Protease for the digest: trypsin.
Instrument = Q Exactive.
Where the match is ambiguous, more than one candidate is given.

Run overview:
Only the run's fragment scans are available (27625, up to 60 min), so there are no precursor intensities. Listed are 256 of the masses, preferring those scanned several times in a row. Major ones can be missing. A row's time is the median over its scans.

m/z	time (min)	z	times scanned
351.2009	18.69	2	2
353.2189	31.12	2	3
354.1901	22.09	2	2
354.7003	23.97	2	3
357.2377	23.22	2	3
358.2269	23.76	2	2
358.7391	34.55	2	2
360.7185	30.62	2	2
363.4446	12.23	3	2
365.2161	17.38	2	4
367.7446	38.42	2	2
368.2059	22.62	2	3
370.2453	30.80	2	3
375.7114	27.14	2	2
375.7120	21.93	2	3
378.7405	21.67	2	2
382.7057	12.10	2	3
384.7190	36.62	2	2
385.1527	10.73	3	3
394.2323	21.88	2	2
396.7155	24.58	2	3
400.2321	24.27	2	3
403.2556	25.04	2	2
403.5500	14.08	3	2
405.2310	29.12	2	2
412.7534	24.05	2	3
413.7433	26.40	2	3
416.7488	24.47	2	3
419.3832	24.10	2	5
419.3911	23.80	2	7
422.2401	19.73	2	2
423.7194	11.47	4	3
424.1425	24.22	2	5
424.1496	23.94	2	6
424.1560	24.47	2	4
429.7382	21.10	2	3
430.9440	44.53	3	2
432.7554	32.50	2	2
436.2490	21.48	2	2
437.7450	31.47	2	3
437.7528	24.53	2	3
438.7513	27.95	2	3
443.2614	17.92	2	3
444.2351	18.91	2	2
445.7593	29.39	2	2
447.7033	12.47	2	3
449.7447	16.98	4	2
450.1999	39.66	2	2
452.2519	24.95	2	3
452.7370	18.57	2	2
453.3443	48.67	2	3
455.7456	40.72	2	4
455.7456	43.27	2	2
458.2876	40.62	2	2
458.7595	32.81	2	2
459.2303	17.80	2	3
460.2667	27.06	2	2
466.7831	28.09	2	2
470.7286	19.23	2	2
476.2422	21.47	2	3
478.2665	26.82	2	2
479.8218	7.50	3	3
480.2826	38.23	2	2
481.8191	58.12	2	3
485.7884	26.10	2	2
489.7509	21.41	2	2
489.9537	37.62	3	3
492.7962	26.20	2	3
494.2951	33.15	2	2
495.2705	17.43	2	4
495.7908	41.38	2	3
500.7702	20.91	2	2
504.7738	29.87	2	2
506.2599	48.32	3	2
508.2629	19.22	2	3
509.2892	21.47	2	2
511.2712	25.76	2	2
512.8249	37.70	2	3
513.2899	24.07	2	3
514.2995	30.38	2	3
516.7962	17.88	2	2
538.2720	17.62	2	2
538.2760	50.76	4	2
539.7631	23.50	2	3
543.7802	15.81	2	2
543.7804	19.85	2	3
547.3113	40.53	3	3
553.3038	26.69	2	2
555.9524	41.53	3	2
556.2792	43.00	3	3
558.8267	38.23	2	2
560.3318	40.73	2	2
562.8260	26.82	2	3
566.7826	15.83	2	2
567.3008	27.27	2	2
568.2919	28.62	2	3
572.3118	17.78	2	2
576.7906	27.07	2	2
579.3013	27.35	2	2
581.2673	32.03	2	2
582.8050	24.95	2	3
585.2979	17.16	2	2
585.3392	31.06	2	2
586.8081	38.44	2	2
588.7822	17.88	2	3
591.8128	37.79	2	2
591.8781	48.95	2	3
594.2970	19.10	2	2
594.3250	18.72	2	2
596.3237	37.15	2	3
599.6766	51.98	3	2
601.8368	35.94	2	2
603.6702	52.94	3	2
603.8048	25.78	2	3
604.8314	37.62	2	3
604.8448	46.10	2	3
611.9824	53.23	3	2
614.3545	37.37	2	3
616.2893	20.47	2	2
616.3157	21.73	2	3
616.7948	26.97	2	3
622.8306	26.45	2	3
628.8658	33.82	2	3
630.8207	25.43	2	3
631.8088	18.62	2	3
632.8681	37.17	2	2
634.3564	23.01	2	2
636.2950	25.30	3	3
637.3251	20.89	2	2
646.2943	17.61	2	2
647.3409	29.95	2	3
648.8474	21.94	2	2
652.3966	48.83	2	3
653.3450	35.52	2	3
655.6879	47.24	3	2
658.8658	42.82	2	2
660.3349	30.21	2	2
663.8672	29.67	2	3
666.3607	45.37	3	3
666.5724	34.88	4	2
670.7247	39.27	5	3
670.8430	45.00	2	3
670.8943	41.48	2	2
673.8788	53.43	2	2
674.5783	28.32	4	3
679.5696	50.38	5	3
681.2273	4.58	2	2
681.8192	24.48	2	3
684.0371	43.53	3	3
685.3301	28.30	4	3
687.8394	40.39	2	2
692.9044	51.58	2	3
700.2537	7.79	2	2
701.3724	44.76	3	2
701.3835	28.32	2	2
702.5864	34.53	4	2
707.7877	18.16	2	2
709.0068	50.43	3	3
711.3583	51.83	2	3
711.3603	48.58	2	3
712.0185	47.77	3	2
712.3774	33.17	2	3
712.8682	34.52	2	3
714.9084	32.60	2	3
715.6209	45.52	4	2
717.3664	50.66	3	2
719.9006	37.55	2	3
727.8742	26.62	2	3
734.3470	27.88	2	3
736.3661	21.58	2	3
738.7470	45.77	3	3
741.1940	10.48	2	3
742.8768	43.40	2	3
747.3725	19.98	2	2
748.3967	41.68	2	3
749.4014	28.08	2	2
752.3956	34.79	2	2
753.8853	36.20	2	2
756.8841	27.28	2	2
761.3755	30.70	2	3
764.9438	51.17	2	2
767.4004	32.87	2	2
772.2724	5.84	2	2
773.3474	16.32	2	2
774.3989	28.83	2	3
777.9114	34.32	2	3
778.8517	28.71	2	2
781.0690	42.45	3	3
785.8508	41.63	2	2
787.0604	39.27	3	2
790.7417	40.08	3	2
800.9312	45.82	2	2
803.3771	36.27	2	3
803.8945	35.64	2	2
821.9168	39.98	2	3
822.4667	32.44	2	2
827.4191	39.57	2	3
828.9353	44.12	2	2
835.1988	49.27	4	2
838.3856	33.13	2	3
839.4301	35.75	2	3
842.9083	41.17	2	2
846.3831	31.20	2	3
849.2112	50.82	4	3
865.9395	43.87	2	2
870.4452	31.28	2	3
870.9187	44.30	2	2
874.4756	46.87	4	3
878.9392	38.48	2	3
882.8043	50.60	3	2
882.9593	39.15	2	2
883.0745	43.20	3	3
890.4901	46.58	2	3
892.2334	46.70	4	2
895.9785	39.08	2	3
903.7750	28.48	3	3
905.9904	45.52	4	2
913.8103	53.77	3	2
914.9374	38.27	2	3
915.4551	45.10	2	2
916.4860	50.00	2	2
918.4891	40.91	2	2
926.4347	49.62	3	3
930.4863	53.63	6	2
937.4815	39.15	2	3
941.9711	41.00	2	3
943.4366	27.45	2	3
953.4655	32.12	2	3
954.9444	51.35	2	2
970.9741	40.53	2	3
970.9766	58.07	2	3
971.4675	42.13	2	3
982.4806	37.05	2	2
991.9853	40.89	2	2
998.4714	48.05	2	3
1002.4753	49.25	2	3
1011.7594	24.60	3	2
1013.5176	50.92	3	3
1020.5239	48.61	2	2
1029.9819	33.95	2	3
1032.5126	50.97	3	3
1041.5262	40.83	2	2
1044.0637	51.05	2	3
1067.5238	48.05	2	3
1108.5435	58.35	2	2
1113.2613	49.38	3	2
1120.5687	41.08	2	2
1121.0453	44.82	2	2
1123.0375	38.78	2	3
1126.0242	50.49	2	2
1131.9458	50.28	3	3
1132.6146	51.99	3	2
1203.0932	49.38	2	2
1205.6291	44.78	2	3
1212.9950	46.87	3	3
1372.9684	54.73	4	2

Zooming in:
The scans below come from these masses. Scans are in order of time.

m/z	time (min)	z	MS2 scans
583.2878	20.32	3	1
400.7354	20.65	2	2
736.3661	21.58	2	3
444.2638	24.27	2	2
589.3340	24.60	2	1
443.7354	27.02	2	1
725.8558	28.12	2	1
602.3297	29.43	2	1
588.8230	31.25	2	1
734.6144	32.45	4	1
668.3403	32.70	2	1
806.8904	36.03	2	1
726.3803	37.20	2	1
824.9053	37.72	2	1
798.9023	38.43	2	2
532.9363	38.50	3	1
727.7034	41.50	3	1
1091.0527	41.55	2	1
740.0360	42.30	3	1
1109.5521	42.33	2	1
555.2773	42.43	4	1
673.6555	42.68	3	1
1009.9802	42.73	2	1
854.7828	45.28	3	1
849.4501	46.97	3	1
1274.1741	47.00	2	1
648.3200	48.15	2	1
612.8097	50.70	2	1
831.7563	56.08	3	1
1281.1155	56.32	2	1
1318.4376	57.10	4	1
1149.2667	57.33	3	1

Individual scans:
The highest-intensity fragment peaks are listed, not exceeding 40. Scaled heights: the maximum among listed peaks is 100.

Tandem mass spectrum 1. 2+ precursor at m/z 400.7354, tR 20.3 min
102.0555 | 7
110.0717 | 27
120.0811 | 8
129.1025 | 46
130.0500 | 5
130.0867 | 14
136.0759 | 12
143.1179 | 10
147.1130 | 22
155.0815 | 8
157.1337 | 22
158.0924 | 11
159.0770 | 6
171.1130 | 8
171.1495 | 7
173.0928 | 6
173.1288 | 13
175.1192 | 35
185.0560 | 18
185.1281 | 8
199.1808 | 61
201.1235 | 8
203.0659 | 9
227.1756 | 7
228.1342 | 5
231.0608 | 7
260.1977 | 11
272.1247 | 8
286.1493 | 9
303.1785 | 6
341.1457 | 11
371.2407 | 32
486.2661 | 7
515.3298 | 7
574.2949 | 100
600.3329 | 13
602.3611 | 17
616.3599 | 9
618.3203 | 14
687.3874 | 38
Peak identities: y1 (175.1192); y2 (303.1785); y6 (687.3874); b2 (185.1281); y1-NH3 (158.0924); y2-NH3 (286.1493); a2 (157.1337); imm(E) (102.0555)
Possible peptides: {"LAELAQR": "20%", "TGAVPTVR": "20%"}
The evidence is split between these peptides.

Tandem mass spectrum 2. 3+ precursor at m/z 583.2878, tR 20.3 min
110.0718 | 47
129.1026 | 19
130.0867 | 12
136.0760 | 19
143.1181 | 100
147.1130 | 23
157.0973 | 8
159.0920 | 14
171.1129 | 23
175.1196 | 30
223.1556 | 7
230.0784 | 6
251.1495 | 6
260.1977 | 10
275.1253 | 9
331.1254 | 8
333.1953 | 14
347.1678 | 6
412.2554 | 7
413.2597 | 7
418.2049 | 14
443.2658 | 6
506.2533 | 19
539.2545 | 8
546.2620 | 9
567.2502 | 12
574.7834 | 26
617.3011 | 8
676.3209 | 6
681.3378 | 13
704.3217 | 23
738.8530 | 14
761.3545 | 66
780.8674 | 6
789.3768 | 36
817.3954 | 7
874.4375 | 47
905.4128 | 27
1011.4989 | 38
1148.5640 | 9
Peak identities: y1 (175.1196); y3 (347.1678); y4 (418.2049); y5 (546.2620); y6 (617.3011); y8 (761.3545); y9 (874.4375); y10 (1011.4989); y10 2+ (506.2533); y11 (1148.5640); y11 2+ (574.7834); y13 2+ (681.3378); y14 2+ (738.8530); y15 2+ (789.3768); b2 (171.1129); y15-NH3 2+ (780.8674); a2 (143.1181); int(HI-CO) (223.1556); int(DN) (230.0784); int(HI) (251.1495); int(HH) (275.1253); int(TDN) (331.1254); imm(H) (110.0718)
Possible peptides: {"GLTDNVHHIGSAQAGDR": "99%"}

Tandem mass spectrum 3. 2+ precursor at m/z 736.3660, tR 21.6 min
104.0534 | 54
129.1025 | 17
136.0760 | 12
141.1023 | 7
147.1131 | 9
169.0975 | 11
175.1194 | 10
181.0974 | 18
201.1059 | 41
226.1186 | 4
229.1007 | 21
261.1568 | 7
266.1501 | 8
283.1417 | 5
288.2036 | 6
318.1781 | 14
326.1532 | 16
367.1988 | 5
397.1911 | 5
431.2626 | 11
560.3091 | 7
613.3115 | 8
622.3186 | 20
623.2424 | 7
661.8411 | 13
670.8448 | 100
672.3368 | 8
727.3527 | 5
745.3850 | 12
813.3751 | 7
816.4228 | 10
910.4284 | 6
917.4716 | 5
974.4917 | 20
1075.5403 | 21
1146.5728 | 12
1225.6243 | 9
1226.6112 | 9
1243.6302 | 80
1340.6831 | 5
Peak identities: y1 (147.1131); y2 (261.1568); y3 (318.1781); y4 (431.2626); y5 (560.3091); y7 (745.3850); y8 (816.4228); y9 (917.4716); y10 (974.4917); y11 (1075.5403); y12 (1146.5728); y13 (1243.6302); y13 2+ (622.3186); y14 (1340.6831); y14 2+ (670.8448); b2 (229.1007); b3 (326.1532); b4 (397.1911); b8 (727.3527); y1-H2O (129.1025); y13-H2O (1225.6243); y13-NH3 (1226.6112); y13-H2O 2+ (613.3115); y14-H2O 2+ (661.8411); a2 (201.1059); int(PA-CO) (141.1023); int(PA) (169.0975); int(PPA) (266.1501); int(PPAT) (367.1988); imm(M) (104.0534)
Possible peptides: {"MPPATGTAGQELGNK": "99%"}

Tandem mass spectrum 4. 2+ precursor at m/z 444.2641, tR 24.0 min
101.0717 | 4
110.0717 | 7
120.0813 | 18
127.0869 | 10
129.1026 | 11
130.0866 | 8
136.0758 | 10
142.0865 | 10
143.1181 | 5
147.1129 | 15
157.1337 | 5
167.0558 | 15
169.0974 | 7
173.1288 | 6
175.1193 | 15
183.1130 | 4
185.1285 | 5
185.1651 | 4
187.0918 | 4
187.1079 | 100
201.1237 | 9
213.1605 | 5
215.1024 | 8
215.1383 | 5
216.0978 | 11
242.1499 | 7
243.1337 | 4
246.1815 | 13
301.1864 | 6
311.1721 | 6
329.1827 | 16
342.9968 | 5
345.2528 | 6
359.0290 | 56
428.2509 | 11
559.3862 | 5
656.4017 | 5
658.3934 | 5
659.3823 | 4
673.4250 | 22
Peak identities: y1 (147.1129); y2 (246.1815); y3 (345.2528); y5 (559.3862); y6 (673.4250); b2 (215.1024); y1-H2O (129.1026); y1-NH3 (130.0866); y6-NH3 (656.4017); a2 (187.1079); int(NTL-H2O) (311.1721); int(NTL) (329.1827); int(VNTL) (428.2509)
Possible peptides: {"DVNTLVVK": "99%"}

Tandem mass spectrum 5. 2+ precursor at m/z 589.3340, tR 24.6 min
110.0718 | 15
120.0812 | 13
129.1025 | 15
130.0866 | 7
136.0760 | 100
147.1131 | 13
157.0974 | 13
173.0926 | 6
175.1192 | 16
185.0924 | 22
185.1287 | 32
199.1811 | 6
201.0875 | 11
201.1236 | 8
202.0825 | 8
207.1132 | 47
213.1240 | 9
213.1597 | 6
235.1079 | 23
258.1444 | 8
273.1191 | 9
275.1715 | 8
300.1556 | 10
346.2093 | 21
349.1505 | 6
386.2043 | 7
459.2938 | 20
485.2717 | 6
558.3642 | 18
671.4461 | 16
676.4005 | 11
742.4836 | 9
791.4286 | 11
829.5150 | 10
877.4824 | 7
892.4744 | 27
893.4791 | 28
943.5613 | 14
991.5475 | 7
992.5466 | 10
Peak identities: nothing assigned
Possible peptides: no reliable match

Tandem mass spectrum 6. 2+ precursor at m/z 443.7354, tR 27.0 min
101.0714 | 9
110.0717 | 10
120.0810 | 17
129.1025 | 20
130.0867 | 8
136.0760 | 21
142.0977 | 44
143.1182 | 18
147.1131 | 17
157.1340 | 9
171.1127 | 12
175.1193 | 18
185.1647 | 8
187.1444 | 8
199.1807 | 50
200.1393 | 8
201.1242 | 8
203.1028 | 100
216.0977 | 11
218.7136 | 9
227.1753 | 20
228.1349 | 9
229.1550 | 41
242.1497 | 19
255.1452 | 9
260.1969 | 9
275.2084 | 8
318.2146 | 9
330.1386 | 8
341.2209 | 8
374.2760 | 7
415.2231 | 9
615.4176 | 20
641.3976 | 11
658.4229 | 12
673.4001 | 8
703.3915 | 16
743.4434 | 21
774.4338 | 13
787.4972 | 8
Peak identities: nothing assigned
Possible peptides: unassigned

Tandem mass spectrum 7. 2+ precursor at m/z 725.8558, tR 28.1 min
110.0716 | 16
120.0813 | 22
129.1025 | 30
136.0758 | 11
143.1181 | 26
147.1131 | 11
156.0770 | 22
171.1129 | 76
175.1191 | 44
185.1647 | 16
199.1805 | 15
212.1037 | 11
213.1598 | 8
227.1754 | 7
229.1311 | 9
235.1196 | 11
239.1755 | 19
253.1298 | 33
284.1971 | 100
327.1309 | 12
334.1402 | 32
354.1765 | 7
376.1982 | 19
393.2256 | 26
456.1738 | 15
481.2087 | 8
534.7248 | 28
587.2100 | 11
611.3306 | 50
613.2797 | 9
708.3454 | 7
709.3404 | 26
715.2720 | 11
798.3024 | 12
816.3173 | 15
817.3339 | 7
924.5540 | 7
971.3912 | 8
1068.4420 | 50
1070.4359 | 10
Peak identities: y1 (156.0770); y2 (253.1298); y3 (354.1765); y5 (613.2797); y8 (971.3912); y9 (1068.4420); y9 2+ (534.7248); b2 (171.1129); b3 (284.1971); y2-H2O (235.1196); a2 (143.1181); int(VI-CO) (185.1647); int(PN) (212.1037); int(VI) (213.1598); int(PND) (327.1309); int(PNDE) (456.1738); int(PNDEM) (587.2100); int(PNDEMQ) (715.2720); imm(H) (110.0716)
Possible peptides: {"AVIVPNDEMQTPH": "99%"}

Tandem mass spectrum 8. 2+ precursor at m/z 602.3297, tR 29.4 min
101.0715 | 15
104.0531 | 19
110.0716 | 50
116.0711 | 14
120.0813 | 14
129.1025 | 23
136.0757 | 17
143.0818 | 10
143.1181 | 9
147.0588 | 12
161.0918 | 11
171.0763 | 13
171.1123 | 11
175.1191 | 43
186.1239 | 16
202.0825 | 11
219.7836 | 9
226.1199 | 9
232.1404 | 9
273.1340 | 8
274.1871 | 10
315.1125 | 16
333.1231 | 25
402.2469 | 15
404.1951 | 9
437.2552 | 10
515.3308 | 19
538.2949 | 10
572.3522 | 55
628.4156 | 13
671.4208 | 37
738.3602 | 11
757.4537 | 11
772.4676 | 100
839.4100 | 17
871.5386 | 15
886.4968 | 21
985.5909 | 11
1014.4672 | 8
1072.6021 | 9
Peak identities: y1 (175.1191); y2 (274.1871); y5 (515.3308); y6 (572.3522); y7 (671.4208); y8 (772.4676); y9 (871.5386); b3 (333.1231); b3-H2O (315.1125); int(GL-CO) (143.1181); int(GL) (171.1123); int(SN) (202.0825); imm(M) (104.0531)
Possible peptides: {"MSNVTVGAGLVR": "99%"}

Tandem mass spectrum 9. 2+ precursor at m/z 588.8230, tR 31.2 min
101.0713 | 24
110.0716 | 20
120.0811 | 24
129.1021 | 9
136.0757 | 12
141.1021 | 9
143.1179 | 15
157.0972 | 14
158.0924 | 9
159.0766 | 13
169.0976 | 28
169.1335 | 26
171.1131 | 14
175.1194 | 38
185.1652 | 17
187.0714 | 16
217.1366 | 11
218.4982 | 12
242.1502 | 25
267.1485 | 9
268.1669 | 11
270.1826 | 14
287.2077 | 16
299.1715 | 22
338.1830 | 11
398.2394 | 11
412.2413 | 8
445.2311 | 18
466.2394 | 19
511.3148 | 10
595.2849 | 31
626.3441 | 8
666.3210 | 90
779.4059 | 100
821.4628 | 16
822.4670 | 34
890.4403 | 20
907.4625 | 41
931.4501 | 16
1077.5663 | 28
Peak identities: y1 (175.1194); y2 (338.1830); y3 (466.2394); y4 (595.2849); y5 (666.3210); y6 (779.4059); y7 (907.4625); y9 (1077.5663); b2 (157.0972); b3 (270.1826); b4 (398.2394); y1-NH3 (158.0924); y7-NH3 (890.4403); y7-H2O 2+ (445.2311); a2 (129.1021); int(GL-CO) (143.1179); int(GL) (171.1131); int(LQ) (242.1502); int(GLQ) (299.1715); imm(Q) (101.0713); imm(Y) (136.0757)
Possible peptides: {"VGLQLAEQYR": "99%"}

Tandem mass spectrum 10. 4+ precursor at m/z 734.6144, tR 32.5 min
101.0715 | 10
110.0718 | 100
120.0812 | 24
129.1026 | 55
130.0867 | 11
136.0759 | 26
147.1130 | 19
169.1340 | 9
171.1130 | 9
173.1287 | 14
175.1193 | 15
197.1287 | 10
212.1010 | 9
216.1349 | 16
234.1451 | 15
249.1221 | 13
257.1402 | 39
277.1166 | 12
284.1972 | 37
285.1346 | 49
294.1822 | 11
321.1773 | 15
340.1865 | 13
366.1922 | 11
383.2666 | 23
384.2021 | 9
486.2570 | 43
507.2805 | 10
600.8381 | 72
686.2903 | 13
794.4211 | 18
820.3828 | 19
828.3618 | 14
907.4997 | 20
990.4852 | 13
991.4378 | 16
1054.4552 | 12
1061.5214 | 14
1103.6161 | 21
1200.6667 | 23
Peak identities: y1 (147.1130); y2 (234.1451); y3 (321.1773); y5 (507.2805); y8 (907.4997); y10 (1103.6161); y11 (1200.6667); y11 2+ (600.8381); b2 (285.1346); b3 (384.2021); b7 (828.3618); b8 (991.4378); b11 2+ (686.2903); y1-H2O (129.1026); y1-NH3 (130.0867); y2-H2O (216.1349); b3-H2O (366.1922); b18-H2O 2+ (1061.5214); a2 (257.1402); int(PV-CO) (169.1340); int(PV) (197.1287); int(PPV) (294.1822); imm(H) (110.0718); imm(F) (120.0812); imm(Y) (136.0759)
Possible peptides: {"HFVNSNEYHENFSKPPVIC[+71.0371]LSVSSK as its M+2 isotope": "99%"}

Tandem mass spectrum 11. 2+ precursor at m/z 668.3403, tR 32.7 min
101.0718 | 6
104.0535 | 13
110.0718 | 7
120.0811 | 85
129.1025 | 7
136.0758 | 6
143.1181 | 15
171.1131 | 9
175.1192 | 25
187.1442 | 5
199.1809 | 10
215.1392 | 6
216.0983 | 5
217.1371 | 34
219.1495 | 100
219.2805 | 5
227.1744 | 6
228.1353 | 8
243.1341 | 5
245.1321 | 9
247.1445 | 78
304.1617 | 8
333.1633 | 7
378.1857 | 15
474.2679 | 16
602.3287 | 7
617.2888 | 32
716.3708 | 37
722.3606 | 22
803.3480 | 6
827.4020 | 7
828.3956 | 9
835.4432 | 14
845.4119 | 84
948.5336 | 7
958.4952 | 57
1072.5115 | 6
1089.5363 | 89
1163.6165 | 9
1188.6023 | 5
Peak identities: y1 (175.1192); y2 (304.1617); y4 (474.2679); y5 (602.3287); y6 (716.3708); y7 (845.4119); y8 (958.4952); y9 (1089.5363); y10 (1188.6023); b2 (247.1445); b3 (378.1857); y7-H2O (827.4020); y9-NH3 (1072.5115); a2 (219.1495); int(GL-CO) (143.1181); int(GL) (171.1131); int(IE-CO) (215.1392); int(MI-CO) (217.1371); int(IE) (243.1341); int(MI) (245.1321); imm(Q) (101.0718); imm(M) (104.0535); imm(F) (120.0811)
Possible peptides: {"FVMIENQGLER": "99%"}

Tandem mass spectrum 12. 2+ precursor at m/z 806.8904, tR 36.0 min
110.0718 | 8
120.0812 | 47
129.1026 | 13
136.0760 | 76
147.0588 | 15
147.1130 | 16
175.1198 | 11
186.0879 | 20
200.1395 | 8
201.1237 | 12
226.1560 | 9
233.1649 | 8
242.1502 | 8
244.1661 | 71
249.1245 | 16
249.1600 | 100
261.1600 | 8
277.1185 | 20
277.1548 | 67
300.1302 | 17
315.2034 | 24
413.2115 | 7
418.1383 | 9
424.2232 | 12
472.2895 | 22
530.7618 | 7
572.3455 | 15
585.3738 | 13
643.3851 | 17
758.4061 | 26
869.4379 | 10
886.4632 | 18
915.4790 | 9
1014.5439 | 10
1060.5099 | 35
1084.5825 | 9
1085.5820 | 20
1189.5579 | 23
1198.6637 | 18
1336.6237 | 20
Peak identities: y1 (147.1130); y2 (244.1661); y3 (315.2034); y6 (572.3455); y7 (643.3851); y8 (758.4061); y9 (886.4632); y10 (1060.5099); y10 2+ (530.7618); y11 (1189.5579); y12 (1336.6237); b2 (277.1548); b3 (424.2232); y1-H2O (129.1026); y2-H2O (226.1560); y9-NH3 (869.4379); a2 (249.1600); int(SL) (201.1237); int(LF-CO) (233.1649); int(FE-CO) (249.1245); int(LF) (261.1600); int(FE) (277.1185); int(C[+71.0371]QD) (418.1383); imm(F) (120.0812); imm(Y) (136.0760)
Possible peptides: {"YLFEC[+71.0371]QDAGSLAPK": "99%"}

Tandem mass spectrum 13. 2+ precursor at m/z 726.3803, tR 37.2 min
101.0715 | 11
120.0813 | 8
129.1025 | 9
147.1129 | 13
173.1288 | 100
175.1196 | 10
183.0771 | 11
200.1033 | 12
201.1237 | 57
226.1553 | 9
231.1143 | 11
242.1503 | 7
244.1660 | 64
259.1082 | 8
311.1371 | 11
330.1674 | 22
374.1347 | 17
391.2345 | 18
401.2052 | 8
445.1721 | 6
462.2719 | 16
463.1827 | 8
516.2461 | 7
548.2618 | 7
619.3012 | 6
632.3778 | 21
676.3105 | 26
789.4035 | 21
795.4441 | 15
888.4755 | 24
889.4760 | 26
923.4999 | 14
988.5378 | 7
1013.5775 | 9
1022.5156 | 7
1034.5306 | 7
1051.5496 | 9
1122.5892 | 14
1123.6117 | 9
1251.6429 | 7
Peak identities: y1 (147.1129); y2 (244.1660); y3 (391.2345); y4 (462.2719); y6 (632.3778); y7 (795.4441); y8 (923.4999); y9 (1051.5496); y10 (1122.5892); y11 (1251.6429); b2 (201.1237); b3 (330.1674); b4 (401.2052); y1-H2O (129.1025); y2-H2O (226.1553); y9-NH3 (1034.5306); a2 (173.1288); int(AQ) (200.1033); int(GIA) (242.1503); imm(Q) (101.0715); imm(F) (120.0813)
Possible peptides: {"SLEAQQYGIAFPK": "99%"}

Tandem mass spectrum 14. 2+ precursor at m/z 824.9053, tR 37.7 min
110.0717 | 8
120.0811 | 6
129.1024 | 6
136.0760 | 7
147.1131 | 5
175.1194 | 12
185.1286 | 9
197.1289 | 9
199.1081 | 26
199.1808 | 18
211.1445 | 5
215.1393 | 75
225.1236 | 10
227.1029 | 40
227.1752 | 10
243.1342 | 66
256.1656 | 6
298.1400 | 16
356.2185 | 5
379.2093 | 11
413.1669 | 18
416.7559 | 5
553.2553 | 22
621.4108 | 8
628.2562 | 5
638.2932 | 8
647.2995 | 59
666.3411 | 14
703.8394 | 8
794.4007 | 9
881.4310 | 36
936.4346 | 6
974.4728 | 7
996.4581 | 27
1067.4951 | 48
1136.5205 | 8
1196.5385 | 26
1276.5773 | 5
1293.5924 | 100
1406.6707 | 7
Peak identities: y1 (175.1194); y3 (379.2093); y4 (553.2553); y5 (666.3411); y6 (794.4007); y7 (881.4310); y8 (996.4581); y9 (1067.4951); y10 (1196.5385); y11 (1293.5924); y11 2+ (647.2995); y12 (1406.6707); y12 2+ (703.8394); b2 (243.1342); b3 (356.2185); y11-H2O 2+ (638.2932); b2-H2O (225.1236); a2 (215.1393); int(PE-CO) (199.1081); int(IL-CO) (199.1808); int(LP) (211.1445); int(PE) (227.1029); int(IL) (227.1752); int(PEA) (298.1400); int(PEAD) (413.1669); int(PEADSQ) (628.2562); imm(F) (120.0811)
Possible peptides: {"EILPEADSQIC[+71.0371]GFR": "99%"}

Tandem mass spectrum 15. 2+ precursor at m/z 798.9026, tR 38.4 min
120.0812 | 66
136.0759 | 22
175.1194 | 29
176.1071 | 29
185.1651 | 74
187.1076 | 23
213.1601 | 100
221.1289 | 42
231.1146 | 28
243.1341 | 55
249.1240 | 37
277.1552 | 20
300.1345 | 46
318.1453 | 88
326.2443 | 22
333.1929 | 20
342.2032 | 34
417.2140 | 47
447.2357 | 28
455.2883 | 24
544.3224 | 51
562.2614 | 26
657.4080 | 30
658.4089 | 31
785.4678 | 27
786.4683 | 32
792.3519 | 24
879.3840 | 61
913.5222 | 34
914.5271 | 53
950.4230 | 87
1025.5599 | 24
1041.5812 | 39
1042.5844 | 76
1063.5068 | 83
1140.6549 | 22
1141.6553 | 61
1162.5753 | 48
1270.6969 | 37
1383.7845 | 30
Peak identities: y2 (333.1929); y3 (447.2357); y4 (562.2614); y6 (792.3519); y7 (879.3840); y8 (950.4230); y9 (1063.5068); y10 (1162.5753); b2 (249.1240); b2-H2O (231.1146); b3-H2O (318.1453); b4-H2O (417.2140); a2 (221.1289); int(SV) (187.1076); imm(F) (120.0812)
Possible peptides: {"FTSVVLASTEDNWK": "99%"}
Probable second peptide in the scan: LVLEVQQQLGGGVVR (2+), giving y1 (175.1194); b2 (213.1601); b3 (326.2443); b4 (455.2883); y6 (544.3224); y7 (657.4080); y8 (785.4678); y9 (913.5222); y10 (1041.5812); y11 (1140.6549)

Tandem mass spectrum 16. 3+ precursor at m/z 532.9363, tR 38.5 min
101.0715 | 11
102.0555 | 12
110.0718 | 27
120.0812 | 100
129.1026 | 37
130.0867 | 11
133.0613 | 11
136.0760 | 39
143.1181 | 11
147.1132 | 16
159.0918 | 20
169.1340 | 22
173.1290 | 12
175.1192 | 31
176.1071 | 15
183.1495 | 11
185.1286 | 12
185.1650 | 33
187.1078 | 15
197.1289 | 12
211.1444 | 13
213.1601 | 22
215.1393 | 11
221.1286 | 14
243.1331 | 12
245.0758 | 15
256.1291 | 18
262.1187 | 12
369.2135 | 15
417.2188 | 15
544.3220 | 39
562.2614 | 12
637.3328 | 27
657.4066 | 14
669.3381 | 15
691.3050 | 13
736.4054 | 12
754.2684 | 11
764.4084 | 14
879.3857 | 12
Peak identities: y1 (147.1132); y4 (562.2614); y5 (691.3050); y7 (879.3857); y1-H2O (129.1026); y1-NH3 (130.0867); b4-H2O (417.2188); a2 (221.1286); imm(E) (102.0555); imm(F) (120.0812); imm(W) (159.0918)
Possible peptides: {"FTSVVLASTEDNWK": "90%"}

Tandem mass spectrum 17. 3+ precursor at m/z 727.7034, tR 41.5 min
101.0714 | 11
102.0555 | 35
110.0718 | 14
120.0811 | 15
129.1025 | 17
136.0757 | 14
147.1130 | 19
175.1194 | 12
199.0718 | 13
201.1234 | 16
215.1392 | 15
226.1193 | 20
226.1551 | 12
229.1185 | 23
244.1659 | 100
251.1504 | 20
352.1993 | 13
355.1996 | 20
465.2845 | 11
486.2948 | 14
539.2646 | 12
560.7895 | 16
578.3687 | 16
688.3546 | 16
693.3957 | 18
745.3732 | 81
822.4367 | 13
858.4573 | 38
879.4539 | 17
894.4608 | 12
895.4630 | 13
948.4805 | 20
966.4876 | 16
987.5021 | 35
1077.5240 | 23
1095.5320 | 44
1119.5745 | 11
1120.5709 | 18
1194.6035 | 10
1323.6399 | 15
Peak identities: y1 (147.1130); y2 (244.1659); y4 (486.2948); y6 (688.3546); y7 (745.3732); y8 (858.4573); y9 (987.5021); b2 (251.1504); b3 (352.1993); b4 (465.2845); b5 (578.3687); b6 (693.3957); b7 (822.4367); b8 (879.4539); b9 (966.4876); b10 (1095.5320); b11 (1194.6035); b12 (1323.6399); y1-H2O (129.1025); y2-H2O (226.1551); y3-H2O (355.1996); b9-H2O (948.4805); b10-H2O (1077.5240); b10-H2O 2+ (539.2646); int(LD-CO) (201.1234); int(TL) (215.1392); int(LD) (229.1185); imm(E) (102.0555); imm(H) (110.0718)
Possible peptides: {"LHTLLDEGSEVELGSDLEPK": "99%"}

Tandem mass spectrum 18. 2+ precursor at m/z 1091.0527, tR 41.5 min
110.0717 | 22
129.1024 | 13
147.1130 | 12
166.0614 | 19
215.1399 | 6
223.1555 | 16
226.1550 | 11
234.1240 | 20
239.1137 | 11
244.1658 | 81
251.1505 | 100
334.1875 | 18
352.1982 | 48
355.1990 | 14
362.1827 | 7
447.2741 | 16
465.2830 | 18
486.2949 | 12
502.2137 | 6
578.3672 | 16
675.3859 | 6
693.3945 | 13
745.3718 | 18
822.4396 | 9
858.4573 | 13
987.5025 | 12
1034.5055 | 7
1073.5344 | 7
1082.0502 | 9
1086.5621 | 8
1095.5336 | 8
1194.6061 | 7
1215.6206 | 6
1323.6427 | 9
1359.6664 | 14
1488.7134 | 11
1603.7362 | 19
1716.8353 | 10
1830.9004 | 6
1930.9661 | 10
Same neutral mass as scan 17, in a different charge state and at about the same time. The peaks in common include that scan's b11, b12, y1, y2, y4, y7, y8 and y9.
Peak identities: y1 (147.1130); y2 (244.1658); y4 (486.2949); y7 (745.3718); y8 (858.4573); y9 (987.5025); y10 (1086.5621); y11 (1215.6206); y13 (1359.6664); y14 (1488.7134); y15 (1603.7362); y16 (1716.8353); y18 (1930.9661); y19 2+ (1034.5055); b2 (251.1505); b3 (352.1982); b4 (465.2830); b5 (578.3672); b6 (693.3945); b7 (822.4396); b10 (1095.5336); b11 (1194.6061); b12 (1323.6427); y1-H2O (129.1024); y2-H2O (226.1550); y3-H2O (355.1990); b3-H2O (334.1875); b4-H2O (447.2741); b6-H2O (675.3859); a2 (223.1555); prec-H2O 2+ (1082.0502); int(TL) (215.1399); int(HT) (239.1137); imm(H) (110.0717)
Possible peptides: {"LHTLLDEGSEVELGSDLEPK": "99%"}

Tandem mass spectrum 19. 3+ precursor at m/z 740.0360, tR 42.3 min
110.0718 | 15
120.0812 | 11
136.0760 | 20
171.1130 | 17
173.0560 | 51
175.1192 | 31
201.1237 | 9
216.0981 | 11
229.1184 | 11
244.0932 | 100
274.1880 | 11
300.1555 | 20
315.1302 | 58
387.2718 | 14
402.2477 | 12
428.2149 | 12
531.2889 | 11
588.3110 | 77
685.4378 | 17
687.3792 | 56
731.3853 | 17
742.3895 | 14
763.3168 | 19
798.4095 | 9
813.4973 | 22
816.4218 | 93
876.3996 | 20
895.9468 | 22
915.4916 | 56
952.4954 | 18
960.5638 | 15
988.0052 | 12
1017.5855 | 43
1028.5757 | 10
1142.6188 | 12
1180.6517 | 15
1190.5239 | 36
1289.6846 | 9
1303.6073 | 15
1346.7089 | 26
Peak identities: y1 (175.1192); y2 (274.1880); y3 (402.2477); y4 (531.2889); y5 (588.3110); y6 (687.3792); y7 (816.4218); y8 (915.4916); y9 (1028.5757); y10 (1142.6188); y11 (1289.6846); y12 (1346.7089); y13 2+ (742.3895); y16 2+ (895.9468); y17 2+ (952.4954); y18 2+ (988.0052); b2 (173.0560); b3 (244.0932); b4 (315.1302); b5 (428.2149); b12 (1190.5239); b13 (1303.6073); y7-H2O (798.4095); a3 (216.0981); int(LG) (171.1130); int(VE-CO) (201.1237); int(VE) (229.1184); imm(H) (110.0718); imm(F) (120.0812); imm(Y) (136.0760)
Possible peptides: {"DGAALGYSHGFNIVEVGEQVR": "99%"}

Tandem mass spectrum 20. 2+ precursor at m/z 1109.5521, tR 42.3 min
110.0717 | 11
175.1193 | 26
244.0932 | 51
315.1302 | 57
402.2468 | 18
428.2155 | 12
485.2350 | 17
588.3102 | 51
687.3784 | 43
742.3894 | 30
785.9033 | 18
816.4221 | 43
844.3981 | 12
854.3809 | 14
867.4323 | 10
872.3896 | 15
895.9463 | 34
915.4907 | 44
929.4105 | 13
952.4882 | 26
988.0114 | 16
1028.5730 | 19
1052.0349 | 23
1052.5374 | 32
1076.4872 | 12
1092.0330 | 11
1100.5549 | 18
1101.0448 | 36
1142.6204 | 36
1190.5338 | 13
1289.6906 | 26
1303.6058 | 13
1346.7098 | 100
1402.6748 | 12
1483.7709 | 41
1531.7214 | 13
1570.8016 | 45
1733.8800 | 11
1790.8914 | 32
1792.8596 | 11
The same neutral mass as scan 19, in a different charge state and at about the same time. The peaks in common include that scan's y9, y10, y11, y12, y13 2+, y16 2+, y17 2+ and y18 2+.
Peak identities: y1 (175.1193); y3 (402.2468); y5 (588.3102); y6 (687.3784); y7 (816.4221); y8 (915.4907); y9 (1028.5730); y10 (1142.6204); y11 (1289.6906); y12 (1346.7098); y13 (1483.7709); y13 2+ (742.3894); y14 (1570.8016); y14 2+ (785.9033); y15 (1733.8800); y15 2+ (867.4323); y16 (1790.8914); y16 2+ (895.9463); y17 2+ (952.4882); y18 2+ (988.0114); y20 2+ (1052.0349); b3 (244.0932); b4 (315.1302); b5 (428.2155); b6 (485.2350); b9 (872.3896); b10 (929.4105); b11 (1076.4872); b12 (1190.5338); b13 (1303.6058); b14 (1402.6748); b15 (1531.7214); b9-H2O (854.3809); a9 (844.3981); prec-H2O 2+ (1100.5549); prec-NH3 2+ (1101.0448); imm(H) (110.0717); y20 2+ M+1 (1052.5374)
Possible peptides: {"DGAALGYSHGFNIVEVGEQVR": "99%"}

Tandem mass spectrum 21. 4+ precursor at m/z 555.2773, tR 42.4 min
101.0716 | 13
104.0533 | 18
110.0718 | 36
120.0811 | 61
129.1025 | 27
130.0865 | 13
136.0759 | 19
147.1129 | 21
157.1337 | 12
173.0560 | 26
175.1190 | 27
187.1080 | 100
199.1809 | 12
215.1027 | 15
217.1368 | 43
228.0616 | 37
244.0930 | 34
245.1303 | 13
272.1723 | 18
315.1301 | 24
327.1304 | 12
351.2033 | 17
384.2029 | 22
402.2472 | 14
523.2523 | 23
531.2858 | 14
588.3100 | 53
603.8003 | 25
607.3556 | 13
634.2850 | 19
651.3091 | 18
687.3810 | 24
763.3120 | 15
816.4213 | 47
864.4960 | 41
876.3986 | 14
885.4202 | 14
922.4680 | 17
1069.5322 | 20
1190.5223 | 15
Same neutral mass as scan 19, in a different charge state and at about the same time. The peaks in common include that scan's b4, b12, y1, y3, y4, y5, y6 and y7.
Peak identities: y1 (175.1190); y3 (402.2472); y4 (531.2858); y5 (588.3100); y6 (687.3810); y7 (816.4213); b2 (173.0560); b3 (244.0930); b4 (315.1301); b12 (1190.5223); imm(Q) (101.0716); imm(H) (110.0718); imm(F) (120.0811); imm(Y) (136.0759)
Possible peptides: {"DGAALGYSHGFNIVEVGEQVR": "99%"}

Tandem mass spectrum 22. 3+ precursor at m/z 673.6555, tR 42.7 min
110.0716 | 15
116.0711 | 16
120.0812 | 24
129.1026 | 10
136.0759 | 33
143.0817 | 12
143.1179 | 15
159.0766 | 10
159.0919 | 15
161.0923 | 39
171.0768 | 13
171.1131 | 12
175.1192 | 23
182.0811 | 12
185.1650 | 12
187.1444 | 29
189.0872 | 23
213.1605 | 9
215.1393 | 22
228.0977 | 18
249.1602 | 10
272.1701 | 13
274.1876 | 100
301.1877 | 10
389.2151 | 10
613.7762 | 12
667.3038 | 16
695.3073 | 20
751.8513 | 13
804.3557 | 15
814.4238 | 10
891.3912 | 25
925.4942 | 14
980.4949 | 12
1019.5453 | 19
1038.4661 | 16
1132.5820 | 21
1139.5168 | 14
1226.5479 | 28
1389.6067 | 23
Peak identities: y1 (175.1192); y2 (274.1876); y3 (389.2151); y5 (667.3038); y7 (891.3912); y8 (1038.4661); y9 (1139.5168); y10 (1226.5479); y10 2+ (613.7762); y11 (1389.6067); y11 2+ (695.3073); y12 2+ (751.8513); b2 (189.0872); b2-H2O (171.0768); b3-H2O (228.0977); a2 (161.0923); int(GL-CO) (143.1179); int(GT) (159.0766); int(GL) (171.1131); imm(H) (110.0716); imm(F) (120.0812); imm(Y) (136.0759)
Possible peptides: {"TSGTGLLYSTFSHYDDVR": "99%"}

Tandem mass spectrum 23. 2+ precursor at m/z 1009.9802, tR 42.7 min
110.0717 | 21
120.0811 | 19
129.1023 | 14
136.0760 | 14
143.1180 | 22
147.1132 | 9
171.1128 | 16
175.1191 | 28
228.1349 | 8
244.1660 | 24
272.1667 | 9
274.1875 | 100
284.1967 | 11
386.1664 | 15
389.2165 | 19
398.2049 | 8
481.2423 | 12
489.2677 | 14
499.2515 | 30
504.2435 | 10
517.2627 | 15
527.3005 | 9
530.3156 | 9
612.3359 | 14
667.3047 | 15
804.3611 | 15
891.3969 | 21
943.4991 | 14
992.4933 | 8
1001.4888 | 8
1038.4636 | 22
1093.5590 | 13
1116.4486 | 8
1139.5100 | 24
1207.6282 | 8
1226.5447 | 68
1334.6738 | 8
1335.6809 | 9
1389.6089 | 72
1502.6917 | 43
Same neutral mass as scan 22, in a different charge state and at about the same time. Recurring here: that scan's y2, y3, y5, y7, y8, y9, y10 and y11.
Peak identities: y1 (175.1191); y2 (274.1875); y3 (389.2165); y4 (504.2435); y5 (667.3047); y6 (804.3611); y7 (891.3969); y8 (1038.4636); y9 (1139.5100); y10 (1226.5447); y11 (1389.6089); y12 (1502.6917); b6 (517.2627); b5-H2O (386.1664); b6-H2O (499.2515); b7-H2O (612.3359); a6 (489.2677); int(GL-CO) (143.1180); int(GL) (171.1128); int(GLL) (284.1967); imm(H) (110.0717); imm(F) (120.0811); imm(Y) (136.0760)
Possible peptides: {"TSGTGLLYSTFSHYDDVR": "99%"}

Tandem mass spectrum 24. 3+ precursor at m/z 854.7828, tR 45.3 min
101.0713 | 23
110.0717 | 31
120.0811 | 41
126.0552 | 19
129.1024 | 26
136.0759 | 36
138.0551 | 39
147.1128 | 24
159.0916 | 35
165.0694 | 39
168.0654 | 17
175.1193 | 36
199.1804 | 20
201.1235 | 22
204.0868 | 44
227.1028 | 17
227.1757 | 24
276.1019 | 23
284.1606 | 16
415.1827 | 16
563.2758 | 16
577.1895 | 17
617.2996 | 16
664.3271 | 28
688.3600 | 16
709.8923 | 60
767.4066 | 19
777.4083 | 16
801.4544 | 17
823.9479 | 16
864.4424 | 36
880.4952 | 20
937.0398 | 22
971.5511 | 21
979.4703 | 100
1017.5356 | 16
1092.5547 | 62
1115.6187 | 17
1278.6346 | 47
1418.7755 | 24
Peak identities: y1 (147.1128); y6 (688.3600); y7 (801.4544); y9 (971.5511); y13 (1418.7755); y13 2+ (709.8923); y14 2+ (767.4066); y15 2+ (823.9479); y16 2+ (880.4952); y17 2+ (937.0398); b2 (276.1019); b5 (577.1895); y1-H2O (129.1024); int(DDAI) (415.1827); imm(Q) (101.0713); imm(H) (110.0717)
Possible peptides: {"M[+15.9949]QDDAIIILDPVNHAVIQQGLDK": "99%"}

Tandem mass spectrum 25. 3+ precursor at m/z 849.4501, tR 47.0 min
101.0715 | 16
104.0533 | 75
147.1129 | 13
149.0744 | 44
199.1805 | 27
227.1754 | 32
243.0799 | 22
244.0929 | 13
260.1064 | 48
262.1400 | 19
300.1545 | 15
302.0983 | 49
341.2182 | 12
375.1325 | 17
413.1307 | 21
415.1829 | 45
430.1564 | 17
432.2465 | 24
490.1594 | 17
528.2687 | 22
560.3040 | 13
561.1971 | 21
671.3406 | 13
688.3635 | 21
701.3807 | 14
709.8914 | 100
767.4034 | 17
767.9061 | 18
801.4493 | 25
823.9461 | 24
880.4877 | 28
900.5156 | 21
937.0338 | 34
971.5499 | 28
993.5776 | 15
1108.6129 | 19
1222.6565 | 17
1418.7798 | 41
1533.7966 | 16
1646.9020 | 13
Compared with scan 24, this peptide measures about 16.00 Da lighter. Shared peaks include scan 24's y7, y9, y13, y13 2+, y14 2+, y15 2+, y16 2+ and y17 2+. Moved by the same mass: that scan's b2 to 260.1064, b5 to 561.1971.
Peak identities: y1 (147.1129); y2 (262.1400); y4 (432.2465); y5 (560.3040); y6 (688.3635); y7 (801.4493); y8 (900.5156); y9 (971.5499); y10 (1108.6129); y11 (1222.6565); y13 (1418.7798); y13 2+ (709.8914); y14 (1533.7966); y14 2+ (767.4034); y15 (1646.9020); y15 2+ (823.9461); y16 2+ (880.4877); y17 2+ (937.0338); y18 2+ (993.5776); b2 (260.1064); b3 (375.1325); b4 (490.1594); b5 (561.1971); y6-NH3 (671.3406); y13-NH3 2+ (701.3807); b2-NH3 (243.0799); int(II-CO) (199.1805); int(II) (227.1754); int(QD) (244.0929); int(DAI) (300.1545); int(DDA) (302.0983); int(VIQ) (341.2182); int(DDAI) (415.1829); int(QDDA) (430.1564); imm(Q) (101.0715); imm(M) (104.0533); y14 2+ M+1 (767.9061)
Possible peptides: {"MQDDAIIILDPVNHAVIQQGLDK": "99%"}

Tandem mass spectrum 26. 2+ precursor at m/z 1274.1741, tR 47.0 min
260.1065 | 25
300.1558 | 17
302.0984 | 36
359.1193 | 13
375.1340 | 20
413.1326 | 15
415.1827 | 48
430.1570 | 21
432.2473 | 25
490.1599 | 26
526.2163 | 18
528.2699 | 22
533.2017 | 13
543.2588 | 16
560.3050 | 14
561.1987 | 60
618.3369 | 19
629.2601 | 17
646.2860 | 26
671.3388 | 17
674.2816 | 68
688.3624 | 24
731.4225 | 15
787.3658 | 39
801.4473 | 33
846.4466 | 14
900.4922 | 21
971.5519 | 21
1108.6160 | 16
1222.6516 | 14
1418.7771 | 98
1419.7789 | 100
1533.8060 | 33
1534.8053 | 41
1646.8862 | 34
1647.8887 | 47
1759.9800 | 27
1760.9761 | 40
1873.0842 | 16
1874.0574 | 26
Peak identities: y4 (432.2473); y5 (560.3050); y6 (688.3624); y7 (801.4473); y9 (971.5519); y10 (1108.6160); y11 (1222.6516); y13 (1418.7771); y14 (1533.8060); y15 (1646.8862); y16 (1759.9800); b2 (260.1065); b3 (375.1340); b4 (490.1599); b5 (561.1987); b6 (674.2816); b7 (787.3658); y6-NH3 (671.3388); a5 (533.2017); a6 (646.2860); int(DAI) (300.1558); int(DDA) (302.0984); int(QDD) (359.1193); int(DDAI) (415.1827); int(QDDA) (430.1570); int(PVNHAV) (618.3369); y13 M+1 (1419.7789); y14 M+1 (1534.8053); y15 M+1 (1647.8887); y16 M+1 (1760.9761)
Possible peptides: {"MQDDAIIILDPVNHAVIQQGLDK as its M+1 isotope": "99%"}

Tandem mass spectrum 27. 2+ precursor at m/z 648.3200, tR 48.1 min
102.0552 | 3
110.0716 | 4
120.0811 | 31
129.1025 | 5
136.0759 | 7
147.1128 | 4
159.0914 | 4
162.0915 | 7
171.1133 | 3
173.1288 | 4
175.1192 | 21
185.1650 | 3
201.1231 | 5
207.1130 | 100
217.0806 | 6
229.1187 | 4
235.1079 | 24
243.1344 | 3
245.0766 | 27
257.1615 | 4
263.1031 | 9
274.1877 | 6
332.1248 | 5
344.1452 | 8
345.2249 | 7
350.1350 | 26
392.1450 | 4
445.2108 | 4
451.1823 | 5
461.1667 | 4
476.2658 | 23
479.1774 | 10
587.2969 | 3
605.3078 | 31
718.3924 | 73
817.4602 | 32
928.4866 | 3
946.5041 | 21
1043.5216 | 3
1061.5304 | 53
Peak identities: y1 (175.1192); y2 (274.1877); y3 (345.2249); y4 (476.2658); y5 (605.3078); y6 (718.3924); y7 (817.4602); y8 (946.5041); y9 (1061.5304); b2 (235.1079); b3 (350.1350); b4 (479.1774); y2-NH3 (257.1615); y5-H2O (587.2969); y8-H2O (928.4866); y9-H2O (1043.5216); b3-H2O (332.1248); b4-H2O (461.1667); a2 (207.1130); a4 (451.1823); int(AV) (171.1133); int(EV-CO) (201.1231); int(DE-CO) (217.0806); int(EV) (229.1187); int(LE) (243.1344); int(DE) (245.0766); int(FD) (263.1031); int(DEV) (344.1452); int(FDE) (392.1450); int(LEMA) (445.2108); imm(E) (102.0552); imm(F) (120.0811)
Possible peptides: {"SFDEVLEMAVR": "99%"}

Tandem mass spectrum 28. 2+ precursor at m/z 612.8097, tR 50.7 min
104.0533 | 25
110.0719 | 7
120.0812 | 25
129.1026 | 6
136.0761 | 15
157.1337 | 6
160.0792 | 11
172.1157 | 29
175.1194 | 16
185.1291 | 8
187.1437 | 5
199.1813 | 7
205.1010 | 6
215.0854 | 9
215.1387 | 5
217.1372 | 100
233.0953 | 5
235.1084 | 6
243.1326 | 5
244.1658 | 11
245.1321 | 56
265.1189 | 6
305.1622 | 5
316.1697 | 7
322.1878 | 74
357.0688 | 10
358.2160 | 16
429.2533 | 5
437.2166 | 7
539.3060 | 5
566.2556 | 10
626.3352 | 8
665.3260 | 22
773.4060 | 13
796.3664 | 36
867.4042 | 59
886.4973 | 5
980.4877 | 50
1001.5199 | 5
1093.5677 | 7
Peak identities: y1 (175.1194); y2 (322.1878); y3 (437.2166); y4 (566.2556); y5 (665.3260); y6 (796.3664); y7 (867.4042); y8 (980.4877); y9 (1093.5677); b2 (245.1321); b3 (358.2160); b4 (429.2533); y2-NH3 (305.1622); a2 (217.1372); int(LA-CO) (157.1337); int(LA) (185.1291); int(LAM) (316.1697); imm(M) (104.0533); imm(F) (120.0812)
Possible peptides: {"MLLAMVEDFR": "99%"}

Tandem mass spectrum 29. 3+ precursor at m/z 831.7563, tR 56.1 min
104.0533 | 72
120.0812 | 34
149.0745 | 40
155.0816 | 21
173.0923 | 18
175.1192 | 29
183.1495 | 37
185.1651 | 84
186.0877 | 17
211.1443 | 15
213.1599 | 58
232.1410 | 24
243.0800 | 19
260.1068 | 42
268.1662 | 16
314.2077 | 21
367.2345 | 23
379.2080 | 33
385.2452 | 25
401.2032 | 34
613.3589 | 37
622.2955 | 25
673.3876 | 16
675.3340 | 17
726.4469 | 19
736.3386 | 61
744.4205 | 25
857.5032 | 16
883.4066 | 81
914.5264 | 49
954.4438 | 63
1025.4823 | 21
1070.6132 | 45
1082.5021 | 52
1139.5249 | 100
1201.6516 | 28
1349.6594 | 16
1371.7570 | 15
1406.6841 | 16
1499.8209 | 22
Peak identities: y1 (175.1192); y2 (232.1410); y3 (379.2080); y5 (622.2955); y6 (736.3386); y7 (883.4066); y8 (954.4438); y9 (1025.4823); y10 (1082.5021); y11 (1139.5249); y13 (1349.6594); y13 2+ (675.3340); y14 (1406.6841); b2 (213.1599); b3 (314.2077); b4 (385.2452); b6 (613.3589); b7 (726.4469); b4-H2O (367.2345); a2 (185.1651); int(GP) (155.0816); int(TA) (173.0923); int(PL-CO) (183.1495); int(GGA) (186.0877); int(PL) (211.1443); int(GPL) (268.1662); int(TALD) (401.2032); imm(M) (104.0533); imm(F) (120.0812)
Possible peptides: {"IVTALDIMTEGPLGGAAFNNEFGR": "99%"}

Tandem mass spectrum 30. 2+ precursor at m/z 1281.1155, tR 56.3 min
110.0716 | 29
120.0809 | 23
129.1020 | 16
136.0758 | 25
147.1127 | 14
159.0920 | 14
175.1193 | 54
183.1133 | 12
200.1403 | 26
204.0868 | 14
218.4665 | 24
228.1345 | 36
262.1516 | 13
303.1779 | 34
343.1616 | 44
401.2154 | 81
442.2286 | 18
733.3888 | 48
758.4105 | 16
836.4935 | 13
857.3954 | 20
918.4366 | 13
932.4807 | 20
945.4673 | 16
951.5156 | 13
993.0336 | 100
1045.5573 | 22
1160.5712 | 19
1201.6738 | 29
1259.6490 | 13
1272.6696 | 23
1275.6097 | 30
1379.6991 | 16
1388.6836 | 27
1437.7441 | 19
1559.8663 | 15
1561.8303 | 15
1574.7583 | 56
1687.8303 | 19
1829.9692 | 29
Peak identities: y1 (175.1193); y3 (401.2154); y8 (918.4366); y10 (1160.5712); y11 (1275.6097); y12 (1388.6836); y13 (1574.7583); y14 (1687.8303); imm(W) (159.0920)
Possible peptides: {"MTGNENNLIWIDLEMTGLDPER": "90%"}

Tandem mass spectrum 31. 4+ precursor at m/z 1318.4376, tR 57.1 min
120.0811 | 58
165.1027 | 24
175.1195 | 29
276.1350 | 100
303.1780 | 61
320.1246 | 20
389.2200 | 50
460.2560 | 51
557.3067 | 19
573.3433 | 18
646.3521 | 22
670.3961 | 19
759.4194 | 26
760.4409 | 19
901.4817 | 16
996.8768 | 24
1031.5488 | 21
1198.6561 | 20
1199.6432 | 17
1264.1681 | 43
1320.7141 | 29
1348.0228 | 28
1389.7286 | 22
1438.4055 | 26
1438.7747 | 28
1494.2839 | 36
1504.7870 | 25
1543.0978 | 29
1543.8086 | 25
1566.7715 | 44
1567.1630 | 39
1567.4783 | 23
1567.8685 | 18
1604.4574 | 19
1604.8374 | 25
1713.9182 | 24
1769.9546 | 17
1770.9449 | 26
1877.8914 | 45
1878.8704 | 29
Peak identities: nothing assigned
Possible peptides: unknown

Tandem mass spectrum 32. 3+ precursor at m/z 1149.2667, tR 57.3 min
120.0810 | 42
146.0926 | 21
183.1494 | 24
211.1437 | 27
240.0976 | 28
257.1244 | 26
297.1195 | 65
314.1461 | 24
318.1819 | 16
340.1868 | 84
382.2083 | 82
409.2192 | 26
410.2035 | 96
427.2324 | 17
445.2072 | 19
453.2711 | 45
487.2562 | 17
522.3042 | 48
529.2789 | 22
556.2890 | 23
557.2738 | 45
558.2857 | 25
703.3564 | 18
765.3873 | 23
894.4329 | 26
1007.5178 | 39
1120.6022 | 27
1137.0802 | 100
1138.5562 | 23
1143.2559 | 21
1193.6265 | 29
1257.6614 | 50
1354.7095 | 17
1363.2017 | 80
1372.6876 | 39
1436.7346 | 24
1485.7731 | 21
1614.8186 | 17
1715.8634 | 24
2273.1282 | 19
Peak identities: y4 (522.3042); y6 (765.3873); y7 (894.4329); y8 (1007.5178); y9 (1120.6022); y10 (1257.6614); y11 (1372.6876); y12 (1485.7731); y13 (1614.8186); y14 (1715.8634); y19 2+ (1137.0802); y20 2+ (1193.6265); y23 2+ (1363.2017); y24 2+ (1436.7346); b2 (257.1244); b3 (314.1461); b4 (427.2324); y23-NH3 2+ (1354.7095); b2-NH3 (240.0976); b3-NH3 (297.1195); b4-H2O (409.2192); b4-NH3 (410.2035); b5-H2O (556.2890); b5-NH3 (557.2738); b6-H2O (703.3564); prec-H2O 3+ (1143.2559); int(PL-CO) (183.1494); int(PL) (211.1437); int(GLF) (318.1819); int(PLE) (340.1868); int(PAFE) (445.2072); int(PLEL) (453.2711); int(FPLE) (487.2562); imm(F) (120.0810)
Possible peptides: {"QQGLFFPLELPAFELTEIDHLLEQDFVTR": "99%"}

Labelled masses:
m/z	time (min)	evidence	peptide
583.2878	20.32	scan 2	GLTDNVHHIGSAQAGDR
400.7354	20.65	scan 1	LAELAQR (only a guess)
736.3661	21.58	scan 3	MPPATGTAGQELGNK
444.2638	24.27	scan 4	DVNTLVVK
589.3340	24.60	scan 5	no label
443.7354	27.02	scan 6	no label
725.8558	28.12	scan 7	AVIVPNDEMQTPH
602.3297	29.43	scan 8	MSNVTVGAGLVR
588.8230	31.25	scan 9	VGLQLAEQYR
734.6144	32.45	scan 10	HFVNSNEYHENFSKPPVIC[+71.0371]LSVSSK as its M+2 isotope
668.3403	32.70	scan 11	FVMIENQGLER
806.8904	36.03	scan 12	YLFEC[+71.0371]QDAGSLAPK
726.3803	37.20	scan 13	SLEAQQYGIAFPK
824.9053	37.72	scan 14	EILPEADSQIC[+71.0371]GFR
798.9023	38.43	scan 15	FTSVVLASTEDNWK
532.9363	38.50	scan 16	FTSVVLASTEDNWK
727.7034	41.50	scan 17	LHTLLDEGSEVELGSDLEPK
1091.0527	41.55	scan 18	LHTLLDEGSEVELGSDLEPK
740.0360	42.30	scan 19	DGAALGYSHGFNIVEVGEQVR
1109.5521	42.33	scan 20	DGAALGYSHGFNIVEVGEQVR
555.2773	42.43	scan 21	DGAALGYSHGFNIVEVGEQVR
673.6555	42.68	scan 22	TSGTGLLYSTFSHYDDVR
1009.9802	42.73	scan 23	TSGTGLLYSTFSHYDDVR
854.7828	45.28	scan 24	M[+15.9949]QDDAIIILDPVNHAVIQQGLDK
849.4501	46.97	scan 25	MQDDAIIILDPVNHAVIQQGLDK
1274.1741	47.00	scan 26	MQDDAIIILDPVNHAVIQQGLDK as its M+1 isotope
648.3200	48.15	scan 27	SFDEVLEMAVR
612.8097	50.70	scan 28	MLLAMVEDFR
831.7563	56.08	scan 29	IVTALDIMTEGPLGGAAFNNEFGR
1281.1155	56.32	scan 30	MTGNENNLIWIDLEMTGLDPER
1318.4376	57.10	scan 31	no label
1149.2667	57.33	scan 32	QQGLFFPLELPAFELTEIDHLLEQDFVTR